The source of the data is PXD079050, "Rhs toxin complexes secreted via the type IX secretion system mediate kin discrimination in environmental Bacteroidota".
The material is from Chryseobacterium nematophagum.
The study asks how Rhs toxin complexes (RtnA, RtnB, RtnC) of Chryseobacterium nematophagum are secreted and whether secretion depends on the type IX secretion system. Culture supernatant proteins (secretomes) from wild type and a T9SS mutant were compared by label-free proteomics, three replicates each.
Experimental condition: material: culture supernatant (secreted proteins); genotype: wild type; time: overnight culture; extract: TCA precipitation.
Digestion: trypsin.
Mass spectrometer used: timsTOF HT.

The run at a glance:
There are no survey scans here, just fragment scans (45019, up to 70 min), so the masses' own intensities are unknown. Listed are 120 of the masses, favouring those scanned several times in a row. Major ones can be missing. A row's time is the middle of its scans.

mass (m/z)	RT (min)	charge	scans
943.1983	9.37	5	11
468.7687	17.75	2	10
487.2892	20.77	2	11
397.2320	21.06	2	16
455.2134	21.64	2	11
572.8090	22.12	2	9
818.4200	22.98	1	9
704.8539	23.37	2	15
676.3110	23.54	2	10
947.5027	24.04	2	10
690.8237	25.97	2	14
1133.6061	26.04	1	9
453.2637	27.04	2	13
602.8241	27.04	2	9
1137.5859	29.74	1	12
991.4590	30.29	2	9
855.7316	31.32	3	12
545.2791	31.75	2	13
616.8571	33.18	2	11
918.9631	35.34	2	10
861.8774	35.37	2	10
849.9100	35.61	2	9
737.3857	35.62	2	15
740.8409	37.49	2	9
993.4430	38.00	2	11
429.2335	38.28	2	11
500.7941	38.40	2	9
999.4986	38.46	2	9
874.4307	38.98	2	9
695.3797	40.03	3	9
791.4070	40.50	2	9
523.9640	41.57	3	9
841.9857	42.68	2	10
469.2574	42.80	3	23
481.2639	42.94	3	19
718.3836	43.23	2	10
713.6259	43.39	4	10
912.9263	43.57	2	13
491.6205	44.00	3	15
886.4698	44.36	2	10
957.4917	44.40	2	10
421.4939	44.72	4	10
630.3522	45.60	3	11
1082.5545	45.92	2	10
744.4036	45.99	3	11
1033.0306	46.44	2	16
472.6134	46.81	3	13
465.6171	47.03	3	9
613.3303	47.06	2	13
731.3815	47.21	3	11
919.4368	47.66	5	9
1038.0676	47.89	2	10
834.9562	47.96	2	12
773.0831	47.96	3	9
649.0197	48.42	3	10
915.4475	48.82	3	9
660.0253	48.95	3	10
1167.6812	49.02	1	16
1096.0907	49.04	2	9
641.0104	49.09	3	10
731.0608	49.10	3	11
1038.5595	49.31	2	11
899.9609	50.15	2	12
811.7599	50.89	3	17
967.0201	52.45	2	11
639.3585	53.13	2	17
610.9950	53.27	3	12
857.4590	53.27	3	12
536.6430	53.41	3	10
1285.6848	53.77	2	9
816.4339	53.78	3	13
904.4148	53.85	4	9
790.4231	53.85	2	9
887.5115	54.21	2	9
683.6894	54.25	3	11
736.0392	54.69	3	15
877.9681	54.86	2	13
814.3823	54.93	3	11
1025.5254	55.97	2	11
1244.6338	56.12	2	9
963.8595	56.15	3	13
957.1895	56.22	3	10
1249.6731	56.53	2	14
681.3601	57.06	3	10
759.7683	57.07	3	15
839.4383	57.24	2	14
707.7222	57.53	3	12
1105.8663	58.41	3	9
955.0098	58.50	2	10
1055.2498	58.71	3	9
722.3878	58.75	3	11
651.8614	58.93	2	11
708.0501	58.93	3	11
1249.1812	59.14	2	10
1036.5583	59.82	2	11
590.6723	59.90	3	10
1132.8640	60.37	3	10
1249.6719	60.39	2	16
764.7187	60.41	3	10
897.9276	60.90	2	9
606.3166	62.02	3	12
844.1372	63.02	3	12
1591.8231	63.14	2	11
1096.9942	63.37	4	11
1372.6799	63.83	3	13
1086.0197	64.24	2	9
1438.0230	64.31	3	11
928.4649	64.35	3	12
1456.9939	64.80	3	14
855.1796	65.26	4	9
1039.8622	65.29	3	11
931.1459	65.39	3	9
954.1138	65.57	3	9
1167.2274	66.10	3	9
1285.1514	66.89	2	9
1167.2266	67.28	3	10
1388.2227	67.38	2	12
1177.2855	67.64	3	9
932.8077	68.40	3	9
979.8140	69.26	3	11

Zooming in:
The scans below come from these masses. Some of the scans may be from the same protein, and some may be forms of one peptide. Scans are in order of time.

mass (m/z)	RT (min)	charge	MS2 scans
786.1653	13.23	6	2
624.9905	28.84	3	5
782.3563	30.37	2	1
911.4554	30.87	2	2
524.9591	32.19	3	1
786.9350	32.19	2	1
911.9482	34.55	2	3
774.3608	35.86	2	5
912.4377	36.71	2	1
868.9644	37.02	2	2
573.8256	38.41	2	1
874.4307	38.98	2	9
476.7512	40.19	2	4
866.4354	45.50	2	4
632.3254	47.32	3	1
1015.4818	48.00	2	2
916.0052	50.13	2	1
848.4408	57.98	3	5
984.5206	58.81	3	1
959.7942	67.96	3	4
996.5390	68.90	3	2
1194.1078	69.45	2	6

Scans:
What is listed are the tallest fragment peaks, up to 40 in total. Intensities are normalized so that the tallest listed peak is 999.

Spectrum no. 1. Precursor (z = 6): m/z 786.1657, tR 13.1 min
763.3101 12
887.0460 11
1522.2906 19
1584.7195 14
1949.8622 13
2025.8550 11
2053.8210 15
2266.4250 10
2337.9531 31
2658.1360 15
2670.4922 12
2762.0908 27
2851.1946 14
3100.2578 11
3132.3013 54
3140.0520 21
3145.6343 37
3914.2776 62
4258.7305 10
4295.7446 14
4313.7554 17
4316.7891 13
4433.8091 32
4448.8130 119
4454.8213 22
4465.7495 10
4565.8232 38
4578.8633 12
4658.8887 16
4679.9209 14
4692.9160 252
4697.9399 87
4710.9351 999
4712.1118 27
Ions assigned: no ion series assigned
Call: not identified

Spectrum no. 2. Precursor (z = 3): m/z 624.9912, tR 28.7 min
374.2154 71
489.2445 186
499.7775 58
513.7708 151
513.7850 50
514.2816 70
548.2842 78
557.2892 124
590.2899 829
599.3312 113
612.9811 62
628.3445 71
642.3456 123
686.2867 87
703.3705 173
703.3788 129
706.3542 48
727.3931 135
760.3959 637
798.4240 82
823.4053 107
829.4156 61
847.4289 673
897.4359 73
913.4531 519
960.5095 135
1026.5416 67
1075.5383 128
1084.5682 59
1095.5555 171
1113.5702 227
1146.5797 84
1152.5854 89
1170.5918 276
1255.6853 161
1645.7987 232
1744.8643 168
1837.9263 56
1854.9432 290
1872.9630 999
Ions assigned: no ion series assigned
Call: no confident match

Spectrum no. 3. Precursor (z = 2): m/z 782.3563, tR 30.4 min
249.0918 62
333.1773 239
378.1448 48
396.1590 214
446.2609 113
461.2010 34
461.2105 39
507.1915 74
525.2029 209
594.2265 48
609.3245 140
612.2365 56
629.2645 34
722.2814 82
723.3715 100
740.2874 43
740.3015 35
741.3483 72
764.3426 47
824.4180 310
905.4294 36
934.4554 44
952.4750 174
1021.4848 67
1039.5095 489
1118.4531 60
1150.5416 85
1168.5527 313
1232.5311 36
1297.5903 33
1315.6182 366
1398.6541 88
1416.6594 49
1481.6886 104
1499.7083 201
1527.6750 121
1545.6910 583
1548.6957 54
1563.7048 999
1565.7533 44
Ions assigned: 905.4294: y8 | 1315.6182: y12 | 1416.6594: y13 | 249.0918: b2 | 1297.5903: y12-H2O | 1398.6541: y13-H2O | 1563.7048: prec
Call: M[Oxidation]TTPPDDVVEAMNK 25%
Probably co-isolated: M[Oxidation]TFESQTNYLNAK, charge 2, m/z 781.86; its peaks: 396.1590: b3 | 525.2029: b4 | 612.2365: b5 | 740.2874: b6 | 1118.4531: b9

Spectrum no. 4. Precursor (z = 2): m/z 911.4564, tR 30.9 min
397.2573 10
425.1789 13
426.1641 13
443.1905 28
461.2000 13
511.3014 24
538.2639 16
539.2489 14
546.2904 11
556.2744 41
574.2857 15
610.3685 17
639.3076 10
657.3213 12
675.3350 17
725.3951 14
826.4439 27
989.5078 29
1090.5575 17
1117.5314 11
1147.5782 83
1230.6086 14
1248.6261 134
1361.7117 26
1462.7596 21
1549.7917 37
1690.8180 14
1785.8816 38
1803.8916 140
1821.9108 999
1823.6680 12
Ions assigned: 397.2573: y3 | 511.3014: y4 | 610.3685: y5 | 725.3951: y6 | 826.4439: y7 | 989.5078: y8 | 1090.5575: y9 | 1147.5782: y10 | 1248.6261: y11 | 1361.7117: y12 | 1462.7596: y13 | 1549.7917: y14 | 461.2000: b5 | 574.2857: b6 | 675.3350: b7 | 1690.8180: b16 | 1230.6086: y11-H2O | 443.1905: b5-H2O | 556.2744: b6-H2O | 657.3213: b7-H2O | 546.2904: a6 | 1821.9108: prec
Call: NGTSTITGTYTDVNHKL 99%

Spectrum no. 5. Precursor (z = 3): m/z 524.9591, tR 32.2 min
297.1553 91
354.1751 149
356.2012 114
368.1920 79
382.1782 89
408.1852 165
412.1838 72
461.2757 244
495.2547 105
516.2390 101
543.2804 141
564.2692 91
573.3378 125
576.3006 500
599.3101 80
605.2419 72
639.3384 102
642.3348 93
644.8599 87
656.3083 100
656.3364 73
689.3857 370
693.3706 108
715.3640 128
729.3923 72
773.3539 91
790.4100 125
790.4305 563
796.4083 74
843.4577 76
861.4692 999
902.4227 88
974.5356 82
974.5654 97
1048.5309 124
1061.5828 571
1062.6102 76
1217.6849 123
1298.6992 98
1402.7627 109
Ions assigned: 461.2757: y4 | 576.3006: y5 | 689.3857: y6 | 790.4305: y7 | 861.4692: y8 | 974.5654: y9 | 1061.5828: y10 | 1217.6849: y12 | 644.8599: y13²⁺ | 1402.7627: y14 | 599.3101: b7 | 843.4577: y8-H2O | 693.3706: y14-NH3²⁺ | 495.2547: b6-NH3
Call: IGNAGVSIATLDDAKK 99%

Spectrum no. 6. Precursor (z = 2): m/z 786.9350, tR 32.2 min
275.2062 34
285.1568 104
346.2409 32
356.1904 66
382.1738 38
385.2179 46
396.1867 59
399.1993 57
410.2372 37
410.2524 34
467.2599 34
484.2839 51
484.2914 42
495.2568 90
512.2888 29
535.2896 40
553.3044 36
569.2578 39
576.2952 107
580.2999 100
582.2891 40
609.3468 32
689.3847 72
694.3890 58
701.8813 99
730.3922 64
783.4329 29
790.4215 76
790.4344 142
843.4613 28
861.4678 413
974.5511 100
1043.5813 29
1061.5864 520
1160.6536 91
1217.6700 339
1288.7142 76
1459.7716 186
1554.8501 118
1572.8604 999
The same neutral mass as scan 5, in a different charge state and at about the same time. Recurring here: that scan's y5, y6, y7, y8, y9, y10 and y12.
Ions assigned: 275.2062: y2 | 346.2409: y3 | 576.2952: y5 | 689.3847: y6 | 790.4344: y7 | 861.4678: y8 | 974.5511: y9 | 1061.5864: y10 | 1160.6536: y11 | 1217.6700: y12 | 609.3468: y12²⁺ | 1288.7142: y13 | 701.8813: y14²⁺ | 1459.7716: y15 | 730.3922: y15²⁺ | 285.1568: b3 | 356.1904: b4 | 512.2888: b6 | 783.4329: b9 | 843.4613: y8-H2O | 1043.5813: y10-H2O | 396.1867: b5-NH3 | 495.2568: b6-NH3 | 582.2891: b7-NH3 | 694.3890: b8-H2O | 484.2914: a6 | 1572.8604: prec
Call: IGNAGVSIATLDDAKK 99%

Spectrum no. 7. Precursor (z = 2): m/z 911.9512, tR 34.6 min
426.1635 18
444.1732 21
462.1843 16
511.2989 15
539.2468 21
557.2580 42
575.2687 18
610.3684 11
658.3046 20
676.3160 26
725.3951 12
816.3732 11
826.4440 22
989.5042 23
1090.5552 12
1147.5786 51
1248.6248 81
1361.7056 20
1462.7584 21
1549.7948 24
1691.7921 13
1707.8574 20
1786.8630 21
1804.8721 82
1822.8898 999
Relative to scan 4, this peptide measures about 0.99 Da heavier. Shared peaks include scan 4's y7, y8, y9, y10, y11, y12, y13 and y14. Shifted by that mass: that scan's b5 to 462.1843, b6 to 575.2687, b7 to 676.3160, b16 to 1691.7921.
Ions assigned: 511.2989: y4 | 610.3684: y5 | 725.3951: y6 | 826.4440: y7 | 989.5042: y8 | 1090.5552: y9 | 1147.5786: y10 | 1248.6248: y11 | 1361.7056: y12 | 1462.7584: y13 | 1549.7948: y14 | 1707.8574: y16 | 462.1843: b5 | 575.2687: b6 | 676.3160: b7 | 1691.7921: b16 | 444.1732: b5-H2O | 557.2580: b6-H2O | 658.3046: b7-H2O | 816.3732: b9-H2O | 1822.8898: prec
Call: N[Deamidated]GTSTITGTYTDVNHKL 99%

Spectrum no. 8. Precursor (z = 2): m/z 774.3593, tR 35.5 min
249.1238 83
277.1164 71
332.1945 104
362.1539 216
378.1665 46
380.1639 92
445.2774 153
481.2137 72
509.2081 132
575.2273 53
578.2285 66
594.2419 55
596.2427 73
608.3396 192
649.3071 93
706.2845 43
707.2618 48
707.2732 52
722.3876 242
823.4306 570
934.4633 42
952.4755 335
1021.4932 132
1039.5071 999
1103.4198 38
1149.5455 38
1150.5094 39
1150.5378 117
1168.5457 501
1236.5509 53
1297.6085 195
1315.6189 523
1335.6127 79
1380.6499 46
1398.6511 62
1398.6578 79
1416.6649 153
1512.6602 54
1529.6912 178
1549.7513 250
Ions assigned: 1315.6189: y12 | 1416.6649: y13 | 1297.6085: y12-H2O | 649.3071: y12-H2O²⁺ | 1398.6578: y13-H2O
Call: MTTPPDDVVEAMNK 60%
Probably co-isolated: MTFESQTNYLNAK, charge 2, m/z 773.86; its peaks: 332.1945: y3 | 380.1639: b3 | 445.2774: y4 | 509.2081: b4 | 596.2427: b5 | 608.3396: y5 | 722.3876: y6 | 823.4306: y7

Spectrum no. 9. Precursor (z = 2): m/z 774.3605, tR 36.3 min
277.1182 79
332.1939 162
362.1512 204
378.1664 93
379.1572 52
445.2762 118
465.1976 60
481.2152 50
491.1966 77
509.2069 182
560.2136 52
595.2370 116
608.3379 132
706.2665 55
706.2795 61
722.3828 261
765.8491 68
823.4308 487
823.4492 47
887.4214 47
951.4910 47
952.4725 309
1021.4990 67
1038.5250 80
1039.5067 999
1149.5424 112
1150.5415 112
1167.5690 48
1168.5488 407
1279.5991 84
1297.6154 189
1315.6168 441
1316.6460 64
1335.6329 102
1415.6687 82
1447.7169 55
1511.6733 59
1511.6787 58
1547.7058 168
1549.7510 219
Ions assigned: 332.1939: y3 | 445.2762: y4 | 608.3379: y5 | 722.3828: y6 | 823.4308: y7 | 951.4910: y8 | 1038.5250: y9 | 1167.5690: y10 | 1415.6687: y12 | 509.2069: b4 | 1021.4990: y9-NH3 | 1149.5424: y10-H2O | 1150.5415: y10-NH3 | 1297.6154: y11-NH3 | 362.1512: b3-H2O | 491.1966: b4-H2O | 706.2795: b6-H2O | 481.2152: a4 | 378.1664: internal-TFE | 465.1976: internal-TFES
Call: MTFESQTNYLNAK via the M+1 peak 90%

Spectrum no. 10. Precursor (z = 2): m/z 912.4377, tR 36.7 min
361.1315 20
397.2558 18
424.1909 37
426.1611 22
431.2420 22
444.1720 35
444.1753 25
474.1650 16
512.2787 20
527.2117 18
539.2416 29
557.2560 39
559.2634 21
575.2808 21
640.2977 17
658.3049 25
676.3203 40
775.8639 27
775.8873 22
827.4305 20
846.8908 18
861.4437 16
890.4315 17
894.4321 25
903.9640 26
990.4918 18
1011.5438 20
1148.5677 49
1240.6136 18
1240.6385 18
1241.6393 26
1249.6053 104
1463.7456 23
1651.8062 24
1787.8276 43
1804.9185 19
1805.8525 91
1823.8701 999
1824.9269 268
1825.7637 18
Relative to scan 7, this peptide measures about 0.97 Da heavier. Recurring here: that scan's b7. Moved by the same mass: that scan's y4 to 512.2787, y7 to 827.4305, y8 to 990.4918, y10 to 1148.5677, y11 to 1249.6053.
Ions assigned: 397.2558: y3 | 512.2787: y4 | 827.4305: y7 | 990.4918: y8 | 1148.5677: y10 | 1249.6053: y11 | 1463.7456: y13 | 775.8873: y14²⁺ | 1651.8062: y15 | 361.1315: b4 | 676.3203: b7 | 846.8908: b16²⁺ | 444.1720: b5-H2O | 557.2560: b6-H2O | 658.3049: b7-H2O | 1823.8701: prec
Call: N[Deamidated]GTSTITGTYTDVN[Deamidated]HKL 95%

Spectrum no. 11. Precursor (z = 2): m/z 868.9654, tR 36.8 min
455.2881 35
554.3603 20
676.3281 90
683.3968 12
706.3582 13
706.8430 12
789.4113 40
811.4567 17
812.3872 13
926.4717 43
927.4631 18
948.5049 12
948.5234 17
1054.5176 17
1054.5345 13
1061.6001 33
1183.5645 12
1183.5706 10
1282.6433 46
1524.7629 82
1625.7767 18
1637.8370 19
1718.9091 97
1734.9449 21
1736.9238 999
Ions assigned: 676.3281: y6 | 789.4113: y7 | 926.4717: y8 | 1054.5345: y9 | 1183.5706: y10 | 1282.6433: y11 | 706.3582: y12²⁺ | 1524.7629: y13 | 1637.8370: y14 | 455.2881: b4 | 554.3603: b5 | 683.3968: b6 | 811.4567: b7 | 948.5234: b8 | 1061.6001: b9 | 1736.9238: prec
Call: VILEVEQHIGEDTVR 99%

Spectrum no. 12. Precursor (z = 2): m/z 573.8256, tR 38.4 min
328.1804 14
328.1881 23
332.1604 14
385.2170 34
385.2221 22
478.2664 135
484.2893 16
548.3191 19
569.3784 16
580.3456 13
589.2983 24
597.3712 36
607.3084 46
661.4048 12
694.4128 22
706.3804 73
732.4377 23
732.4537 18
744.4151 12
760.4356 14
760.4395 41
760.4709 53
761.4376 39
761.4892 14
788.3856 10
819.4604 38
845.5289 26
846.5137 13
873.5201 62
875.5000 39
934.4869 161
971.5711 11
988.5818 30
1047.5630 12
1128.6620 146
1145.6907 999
Ions assigned: 478.2664: y4 | 607.3084: y5 | 706.3804: y6 | 819.4604: y7 | 934.4869: y8 | 1047.5630: y9 | 328.1881: b3 | 589.2983: y5-H2O | 332.1604: internal-PYA
Call: VIDLVEPYAK 99%

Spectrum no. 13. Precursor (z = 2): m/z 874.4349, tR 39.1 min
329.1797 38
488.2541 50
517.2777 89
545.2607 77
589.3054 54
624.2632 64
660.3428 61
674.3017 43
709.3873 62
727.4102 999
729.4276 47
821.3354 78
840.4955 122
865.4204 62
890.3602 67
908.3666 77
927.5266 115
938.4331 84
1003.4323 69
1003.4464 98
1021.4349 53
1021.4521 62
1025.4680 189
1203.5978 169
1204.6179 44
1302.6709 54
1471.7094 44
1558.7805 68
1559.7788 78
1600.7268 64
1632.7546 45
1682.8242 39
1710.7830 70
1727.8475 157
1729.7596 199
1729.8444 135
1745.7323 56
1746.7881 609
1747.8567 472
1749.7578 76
Ions assigned: 517.2777: y4 | 727.4102: y6 | 840.4955: y7 | 927.5266: y8 | 1203.5978: y10 | 1302.6709: y11 | 1559.7788: y13 | 545.2607: b5 | 674.3017: b6 | 821.3354: b7 | 908.3666: b8 | 1021.4521: b9 | 890.3602: b8-H2O | 1003.4464: b9-H2O | 865.4204: prec-H2O²⁺ | 1747.8567: prec
Call: TSQ[Deamidated]QVEM[Oxidation]SIPINDLR 55%; or TSQQ[Deamidated]VEM[Oxidation]SIPINDLR 40%

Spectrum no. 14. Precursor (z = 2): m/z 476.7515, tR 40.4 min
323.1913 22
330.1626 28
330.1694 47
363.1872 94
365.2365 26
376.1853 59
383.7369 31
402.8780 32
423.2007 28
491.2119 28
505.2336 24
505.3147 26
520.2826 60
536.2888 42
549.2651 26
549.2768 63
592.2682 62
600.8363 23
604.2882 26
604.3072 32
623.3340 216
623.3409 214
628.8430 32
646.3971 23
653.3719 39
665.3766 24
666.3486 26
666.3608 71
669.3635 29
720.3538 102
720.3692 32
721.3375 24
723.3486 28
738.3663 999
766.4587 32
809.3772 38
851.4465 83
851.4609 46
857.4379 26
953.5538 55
Ions assigned: 363.1872: y3 | 623.3409: y5 | 738.3663: y6 | 851.4465: y7 | 330.1626: b3 | 720.3538: y6-H2O | 721.3375: y6-NH3 | 376.1853: internal-LDF | 491.2119: internal-DFLD
Call: TLDFLDTK 99%

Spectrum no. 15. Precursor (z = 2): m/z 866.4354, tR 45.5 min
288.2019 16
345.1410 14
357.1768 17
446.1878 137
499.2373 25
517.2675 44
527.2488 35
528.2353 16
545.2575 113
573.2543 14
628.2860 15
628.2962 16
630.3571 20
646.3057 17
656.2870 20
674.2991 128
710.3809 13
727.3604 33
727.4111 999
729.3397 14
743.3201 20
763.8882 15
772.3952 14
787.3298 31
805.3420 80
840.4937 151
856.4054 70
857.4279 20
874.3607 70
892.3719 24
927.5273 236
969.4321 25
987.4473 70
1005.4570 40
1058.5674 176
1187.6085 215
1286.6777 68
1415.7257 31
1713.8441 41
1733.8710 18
Ions assigned: 288.2019: y2 | 517.2675: y4 | 630.3571: y5 | 727.4111: y6 | 840.4937: y7 | 927.5273: y8 | 1058.5674: y9 | 1187.6085: y10 | 1286.6777: y11 | 1415.7257: y12 | 772.3952: y13²⁺ | 446.1878: b4 | 545.2575: b5 | 674.2991: b6 | 805.3420: b7 | 892.3719: b8 | 1005.4570: b9 | 710.3809: y6-NH3 | 527.2488: b5-H2O | 528.2353: b5-NH3 | 656.2870: b6-H2O | 787.3298: b7-H2O | 874.3607: b8-H2O | 987.4473: b9-H2O | 646.3057: a6 | 857.4279: prec-H2O²⁺ | 345.1410: internal-SQQ[Deamidated] | 357.1768: internal-QQ[Deamidated]V
Call: TSQQ[Deamidated]VEMSIPINDLR 80%; or TSQ[Deamidated]QVEMSIPINDLR 15%

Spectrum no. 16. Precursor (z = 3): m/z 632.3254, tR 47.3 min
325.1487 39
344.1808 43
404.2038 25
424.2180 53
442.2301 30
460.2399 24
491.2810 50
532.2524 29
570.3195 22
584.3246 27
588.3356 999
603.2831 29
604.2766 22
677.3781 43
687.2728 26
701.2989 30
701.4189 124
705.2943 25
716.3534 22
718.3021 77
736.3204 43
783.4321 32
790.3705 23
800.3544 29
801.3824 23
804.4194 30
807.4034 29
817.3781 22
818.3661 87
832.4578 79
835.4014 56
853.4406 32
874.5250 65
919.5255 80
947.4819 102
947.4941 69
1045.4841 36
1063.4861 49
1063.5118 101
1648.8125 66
Ions assigned: 491.2810: y5 | 588.3356: y6 | 701.4189: y7 | 832.4578: y8 | 947.4819: y9 | 736.3204: b7 | 835.4014: b8 | 1063.5118: b10 | 570.3195: y6-H2O | 718.3021: b7-H2O | 817.3781: b8-H2O | 818.3661: b8-NH3 | 1045.4841: b10-H2O | 807.4034: a8 | 442.2301: internal-PGSTV
Call: ISYNNSGVLDMIPGSTVK 90%

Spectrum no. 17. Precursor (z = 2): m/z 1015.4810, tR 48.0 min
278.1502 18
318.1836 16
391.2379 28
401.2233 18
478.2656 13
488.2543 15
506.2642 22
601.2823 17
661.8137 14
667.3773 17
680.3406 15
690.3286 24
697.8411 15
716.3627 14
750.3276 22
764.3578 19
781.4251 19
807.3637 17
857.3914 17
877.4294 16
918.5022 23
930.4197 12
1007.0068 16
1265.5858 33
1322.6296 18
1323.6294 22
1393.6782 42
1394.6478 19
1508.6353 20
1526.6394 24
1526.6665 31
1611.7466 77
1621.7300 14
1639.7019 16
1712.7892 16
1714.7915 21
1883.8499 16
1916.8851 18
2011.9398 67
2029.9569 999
Ions assigned: 278.1502: y2 | 391.2379: y3 | 667.3773: y5 | 781.4251: y6 | 918.5022: y7 | 1265.5858: y10 | 1322.6296: y11 | 661.8137: y11²⁺ | 1393.6782: y12 | 1611.7466: y14 | 1712.7892: y15 | 930.4197: y16²⁺ | 1916.8851: y17 | 318.1836: b3 | 506.2642: b5 | 1526.6394: b14 | 1639.7019: b15 | 1883.8499: b17 | 401.2233: b4-H2O | 488.2543: b5-H2O | 690.3286: b7-H2O | 1508.6353: b14-H2O | 1621.7300: b15-H2O | 478.2656: a5 | 2029.9569: prec | 1323.6294: y11 iso1
Call: LGFTSMAGSMEHNYLIMK 99%

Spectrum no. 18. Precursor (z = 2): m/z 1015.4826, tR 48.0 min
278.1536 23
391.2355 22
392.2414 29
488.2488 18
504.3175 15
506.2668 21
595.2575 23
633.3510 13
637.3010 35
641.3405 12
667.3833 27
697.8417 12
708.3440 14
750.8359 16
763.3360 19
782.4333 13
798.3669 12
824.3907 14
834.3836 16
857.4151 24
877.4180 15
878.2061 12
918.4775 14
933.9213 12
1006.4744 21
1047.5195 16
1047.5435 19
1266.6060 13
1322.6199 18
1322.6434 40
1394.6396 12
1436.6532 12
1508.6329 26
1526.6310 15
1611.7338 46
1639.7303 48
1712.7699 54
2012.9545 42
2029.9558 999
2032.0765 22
The same precursor as scan 17 and at about the same time. The peaks in common include that scan's b14, b15, y2, y3, y5, y11, y14 and y15.
Ions assigned: 278.1536: y2 | 391.2355: y3 | 504.3175: y4 | 667.3833: y5 | 918.4775: y7 | 1047.5195: y8 | 1322.6199: y11 | 1611.7338: y14 | 1712.7699: y15 | 506.2668: b5 | 637.3010: b6 | 708.3440: b7 | 1526.6310: b14 | 1639.7303: b15 | 488.2488: b5-H2O | 834.3836: b9-H2O | 1508.6329: b14-H2O | 933.9213: b17-NH3²⁺ | 1006.4744: prec-H2O²⁺ | 2029.9558: prec
Call: LGFTSMAGSMEHNYLIMK 99%

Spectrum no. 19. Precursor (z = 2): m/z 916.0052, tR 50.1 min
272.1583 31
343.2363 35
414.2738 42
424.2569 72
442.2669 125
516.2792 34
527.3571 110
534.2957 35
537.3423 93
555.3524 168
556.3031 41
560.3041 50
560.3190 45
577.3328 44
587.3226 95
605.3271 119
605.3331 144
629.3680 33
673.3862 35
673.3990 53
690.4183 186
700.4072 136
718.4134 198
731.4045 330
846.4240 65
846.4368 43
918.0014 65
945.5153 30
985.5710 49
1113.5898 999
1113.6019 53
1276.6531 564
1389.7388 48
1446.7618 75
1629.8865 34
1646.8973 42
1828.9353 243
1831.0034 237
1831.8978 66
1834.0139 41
Ions assigned: 731.4045: y7 | 846.4368: y8 | 1113.5898: y11 | 1276.6531: y12 | 1389.7388: y13 | 1446.7618: y14 | 272.1583: b3 | 442.2669: b5 | 555.3524: b6 | 718.4134: b7 | 985.5710: b10 | 424.2569: b5-H2O | 537.3423: b6-H2O | 700.4072: b7-H2O | 414.2738: a5 | 527.3571: a6 | 690.4183: a7 | 1831.0034: prec
Call: IASLGIYPAVDPLASTSR 99%

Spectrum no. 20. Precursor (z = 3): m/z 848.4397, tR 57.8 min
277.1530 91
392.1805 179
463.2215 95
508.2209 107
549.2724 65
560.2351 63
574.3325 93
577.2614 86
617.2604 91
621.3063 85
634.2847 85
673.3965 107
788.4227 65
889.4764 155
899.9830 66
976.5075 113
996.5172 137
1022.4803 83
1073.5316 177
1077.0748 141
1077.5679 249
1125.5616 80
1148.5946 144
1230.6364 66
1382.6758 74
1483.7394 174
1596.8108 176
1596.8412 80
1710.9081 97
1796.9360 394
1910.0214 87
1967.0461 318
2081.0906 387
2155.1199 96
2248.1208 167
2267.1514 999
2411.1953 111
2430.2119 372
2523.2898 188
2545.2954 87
Ions assigned: 574.3325: y5 | 673.3965: y6 | 788.4227: y7 | 889.4764: y8 | 976.5075: y9 | 1077.5679: y10 | 1148.5946: y11 | 1382.6758: y13 | 1483.7394: y14 | 1596.8108: y15 | 1796.9360: y17 | 1910.0214: y18 | 1967.0461: y19 | 2081.0906: y20 | 2267.1514: y22 | 2430.2119: y23 | 277.1530: b2 | 392.1805: b3 | 463.2215: b4 | 577.2614: b5 | 634.2847: b6 | 1125.5616: y22-NH3²⁺ | 560.2351: b5-NH3 | 617.2604: b6-NH3 | 1230.6364: b12-H2O
Call: IYDANGLSLLTSFATSTDVAEAKR 99%

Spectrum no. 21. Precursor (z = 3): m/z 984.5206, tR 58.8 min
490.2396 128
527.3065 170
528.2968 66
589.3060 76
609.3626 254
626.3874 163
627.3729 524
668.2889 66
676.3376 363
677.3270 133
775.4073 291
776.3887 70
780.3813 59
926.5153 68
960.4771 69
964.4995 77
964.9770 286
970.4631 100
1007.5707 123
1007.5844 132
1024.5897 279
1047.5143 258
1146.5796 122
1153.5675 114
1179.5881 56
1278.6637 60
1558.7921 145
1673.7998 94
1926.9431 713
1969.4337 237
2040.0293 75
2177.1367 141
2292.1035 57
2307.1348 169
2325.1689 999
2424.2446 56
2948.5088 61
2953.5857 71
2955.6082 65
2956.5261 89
Ions assigned: 490.2396: y4 | 589.3060: y5 | 676.3376: y6 | 775.4073: y7 | 960.4771: y9 | 1047.5143: y10 | 1146.5796: y11 | 1558.7921: y15 | 1673.7998: y16 | 1926.9431: y19 | 2040.0293: y20 | 2325.1689: y23 | 2424.2446: y24 | 528.2968: b5 | 627.3729: b6 | 2177.1367: b22 | 2307.1348: y23-H2O | 609.3626: b6-H2O | 1007.5707: b10-H2O
Call: LQ[Deamidated]TLAVPTSIPGVDPSDIVSNAVSVNSNR 45%; or LQTLAVPTSIPGVDPSDIVSNAVSVNSNR via the M+1 peak 40%

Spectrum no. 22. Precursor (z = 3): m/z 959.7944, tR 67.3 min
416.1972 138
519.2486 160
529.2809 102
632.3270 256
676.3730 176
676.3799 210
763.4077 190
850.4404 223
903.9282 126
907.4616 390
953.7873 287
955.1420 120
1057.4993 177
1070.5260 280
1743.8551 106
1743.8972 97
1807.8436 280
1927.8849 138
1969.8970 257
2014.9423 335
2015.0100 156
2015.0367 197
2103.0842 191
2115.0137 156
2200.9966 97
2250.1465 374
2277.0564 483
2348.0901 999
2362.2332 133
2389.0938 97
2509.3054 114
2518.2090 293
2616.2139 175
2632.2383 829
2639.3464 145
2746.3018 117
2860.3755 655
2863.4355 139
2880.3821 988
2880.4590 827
Ions assigned: no ion series assigned
Call: unknown
Some peaks fit a peptide that may have been co-isolated: MLNGLAYVSYHTNDNLYGSSPYGALR, charge 3, m/z 959.46; its peaks: 416.1972: b4 | 529.2809: b5 | 676.3799: y6 | 763.4077: y7 | 850.4404: y8 | 907.4616: y9 | 1070.5260: y10 | 1927.8849: y17 | 2200.9966: b20 | 2277.0564: y20 | 2348.0901: y21 | 2518.2090: y23 | 2632.2383: y24

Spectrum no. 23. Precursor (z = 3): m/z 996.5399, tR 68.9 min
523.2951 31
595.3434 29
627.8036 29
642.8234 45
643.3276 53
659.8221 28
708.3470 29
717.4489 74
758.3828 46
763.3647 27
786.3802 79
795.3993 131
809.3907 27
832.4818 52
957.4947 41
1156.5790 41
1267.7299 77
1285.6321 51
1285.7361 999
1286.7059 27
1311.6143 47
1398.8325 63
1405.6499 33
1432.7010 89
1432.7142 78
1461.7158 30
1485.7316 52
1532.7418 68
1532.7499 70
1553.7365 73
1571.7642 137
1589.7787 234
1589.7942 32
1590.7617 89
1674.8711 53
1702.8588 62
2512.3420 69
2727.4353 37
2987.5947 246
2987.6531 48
Ions assigned: 717.4489: y6 | 832.4818: y7 | 1285.7361: y12 | 1398.8325: y13 | 2727.4353: y25 | 1156.5790: b10 | 642.8234: b11²⁺ | 1532.7499: b13 | 1589.7787: b14 | 795.3993: b14²⁺ | 1702.8588: b15 | 2512.3420: b23 | 1267.7299: y12-H2O | 1571.7642: b14-H2O | 786.3802: b14-H2O²⁺ | 1674.8711: a15 | 2987.5947: prec | 643.3276: b11²⁺ iso1
Call: FLSQPFHVAEQFTGIPGSLVDIKDTIK 90%

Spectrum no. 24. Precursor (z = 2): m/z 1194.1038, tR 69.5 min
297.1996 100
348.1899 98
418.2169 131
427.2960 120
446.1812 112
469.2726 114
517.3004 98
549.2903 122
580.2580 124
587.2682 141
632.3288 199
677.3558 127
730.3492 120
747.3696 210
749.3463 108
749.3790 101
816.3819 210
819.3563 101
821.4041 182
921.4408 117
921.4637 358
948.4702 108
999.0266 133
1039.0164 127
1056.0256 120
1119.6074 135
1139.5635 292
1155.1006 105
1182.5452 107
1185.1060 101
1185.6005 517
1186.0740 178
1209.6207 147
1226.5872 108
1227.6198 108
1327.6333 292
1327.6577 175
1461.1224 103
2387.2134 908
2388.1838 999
Relative to scan 20, this peptide measures about 156.10 Da lighter. Moved by the same mass: scan 20's y6 to 517.3004 (y5 here), y7 to 632.3288 (y6 here), y10 to 921.4637 (y9 here), y13 to 1226.5872 (y12 here), y14 to 1327.6333 (y13 here).
Ions assigned: 517.3004: y5 | 632.3288: y6 | 921.4637: y9 | 1139.5635: y11 | 1226.5872: y12 | 1327.6333: y13 | 1056.0256: y21²⁺ | 747.3696: b7 | 730.3492: b7-NH3 | 816.3819: b8-H2O | 1185.1060: prec-H2O²⁺ | 1185.6005: prec-NH3²⁺ | 2387.2134: prec | 427.2960: internal-LSLL
Call: IYDANGLSLLTSFATSTDVAEAK 90%

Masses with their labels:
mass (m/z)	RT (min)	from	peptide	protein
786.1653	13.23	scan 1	unknown	-
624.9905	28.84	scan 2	unknown	-
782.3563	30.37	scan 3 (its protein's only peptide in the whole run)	M[Oxidation]TTPPDDVVEAMNK (only a guess)	Thioesterase (A0A3M7LFN7), if the peptide is right (rests on one peptide)
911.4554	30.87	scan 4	NGTSTITGTYTDVNHKL	LVIVD repeat-containing protein (A0A3M7LEA9)
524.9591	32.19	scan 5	IGNAGVSIATLDDAKK	icmF
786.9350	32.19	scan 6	IGNAGVSIATLDDAKK	icmF
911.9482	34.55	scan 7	N[Deamidated]GTSTITGTYTDVNHKL	LVIVD repeat-containing protein (A0A3M7LEA9)
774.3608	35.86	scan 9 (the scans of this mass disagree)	MTFESQTNYLNAK via the M+1 peak	Uncharacterized protein (A0A3M7LFH3)
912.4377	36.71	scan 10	N[Deamidated]GTSTITGTYTDVN[Deamidated]HKL	LVIVD repeat-containing protein (A0A3M7LEA9)
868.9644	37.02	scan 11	VILEVEQHIGEDTVR	atpD
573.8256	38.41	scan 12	VIDLVEPYAK	atpD
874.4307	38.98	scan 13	TSQ[Deamidated]QVEM[Oxidation]SIPINDLR (site uncertain)	LVIVD repeat-containing protein (A0A3M7LEA9)
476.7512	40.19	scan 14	TLDFLDTK	LVIVD repeat-containing protein (A0A3M7LEA9)
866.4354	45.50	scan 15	TSQQ[Deamidated]VEMSIPINDLR (site uncertain)	LVIVD repeat-containing protein (A0A3M7LEA9)
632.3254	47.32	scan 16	ISYNNSGVLDMIPGSTVK	LVIVD repeat-containing protein (A0A3M7LEA9)
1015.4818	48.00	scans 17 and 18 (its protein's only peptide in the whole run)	LGFTSMAGSMEHNYLIMK	VOC family protein (A0A3M7LAB3) (rests on one peptide)
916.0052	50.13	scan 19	IASLGIYPAVDPLASTSR	atpD
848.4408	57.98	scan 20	IYDANGLSLLTSFATSTDVAEAKR	LVIVD repeat-containing protein (A0A3M7LEA9)
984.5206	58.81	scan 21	LQ[Deamidated]TLAVPTSIPGVDPSDIVSNAVSVNSNR (uncertain)	LVIVD repeat-containing protein (A0A3M7LEA9)
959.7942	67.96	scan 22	unknown	-
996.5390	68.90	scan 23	FLSQPFHVAEQFTGIPGSLVDIKDTIK	atpD
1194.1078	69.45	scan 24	IYDANGLSLLTSFATSTDVAEAK	LVIVD repeat-containing protein (A0A3M7LEA9)

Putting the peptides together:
- Scans 4, 7, 10, 13, 14, 15, 16, 20, 21 and 24: 7 peptides of LVIVD repeat-containing protein (D1632_05215, A0A3M7LEA9). These scans cover residues 48-65, 220-234, 254-285, 306-334 and 541-557 of its 557 residues.
- Scans 11, 12, 19 and 23: 4 peptides of ATP synthase subunit beta (atpD, A0A3M7L8I3). These scans cover residues 44-58, 138-147, 363-380 and 437-463 of its 502 residues.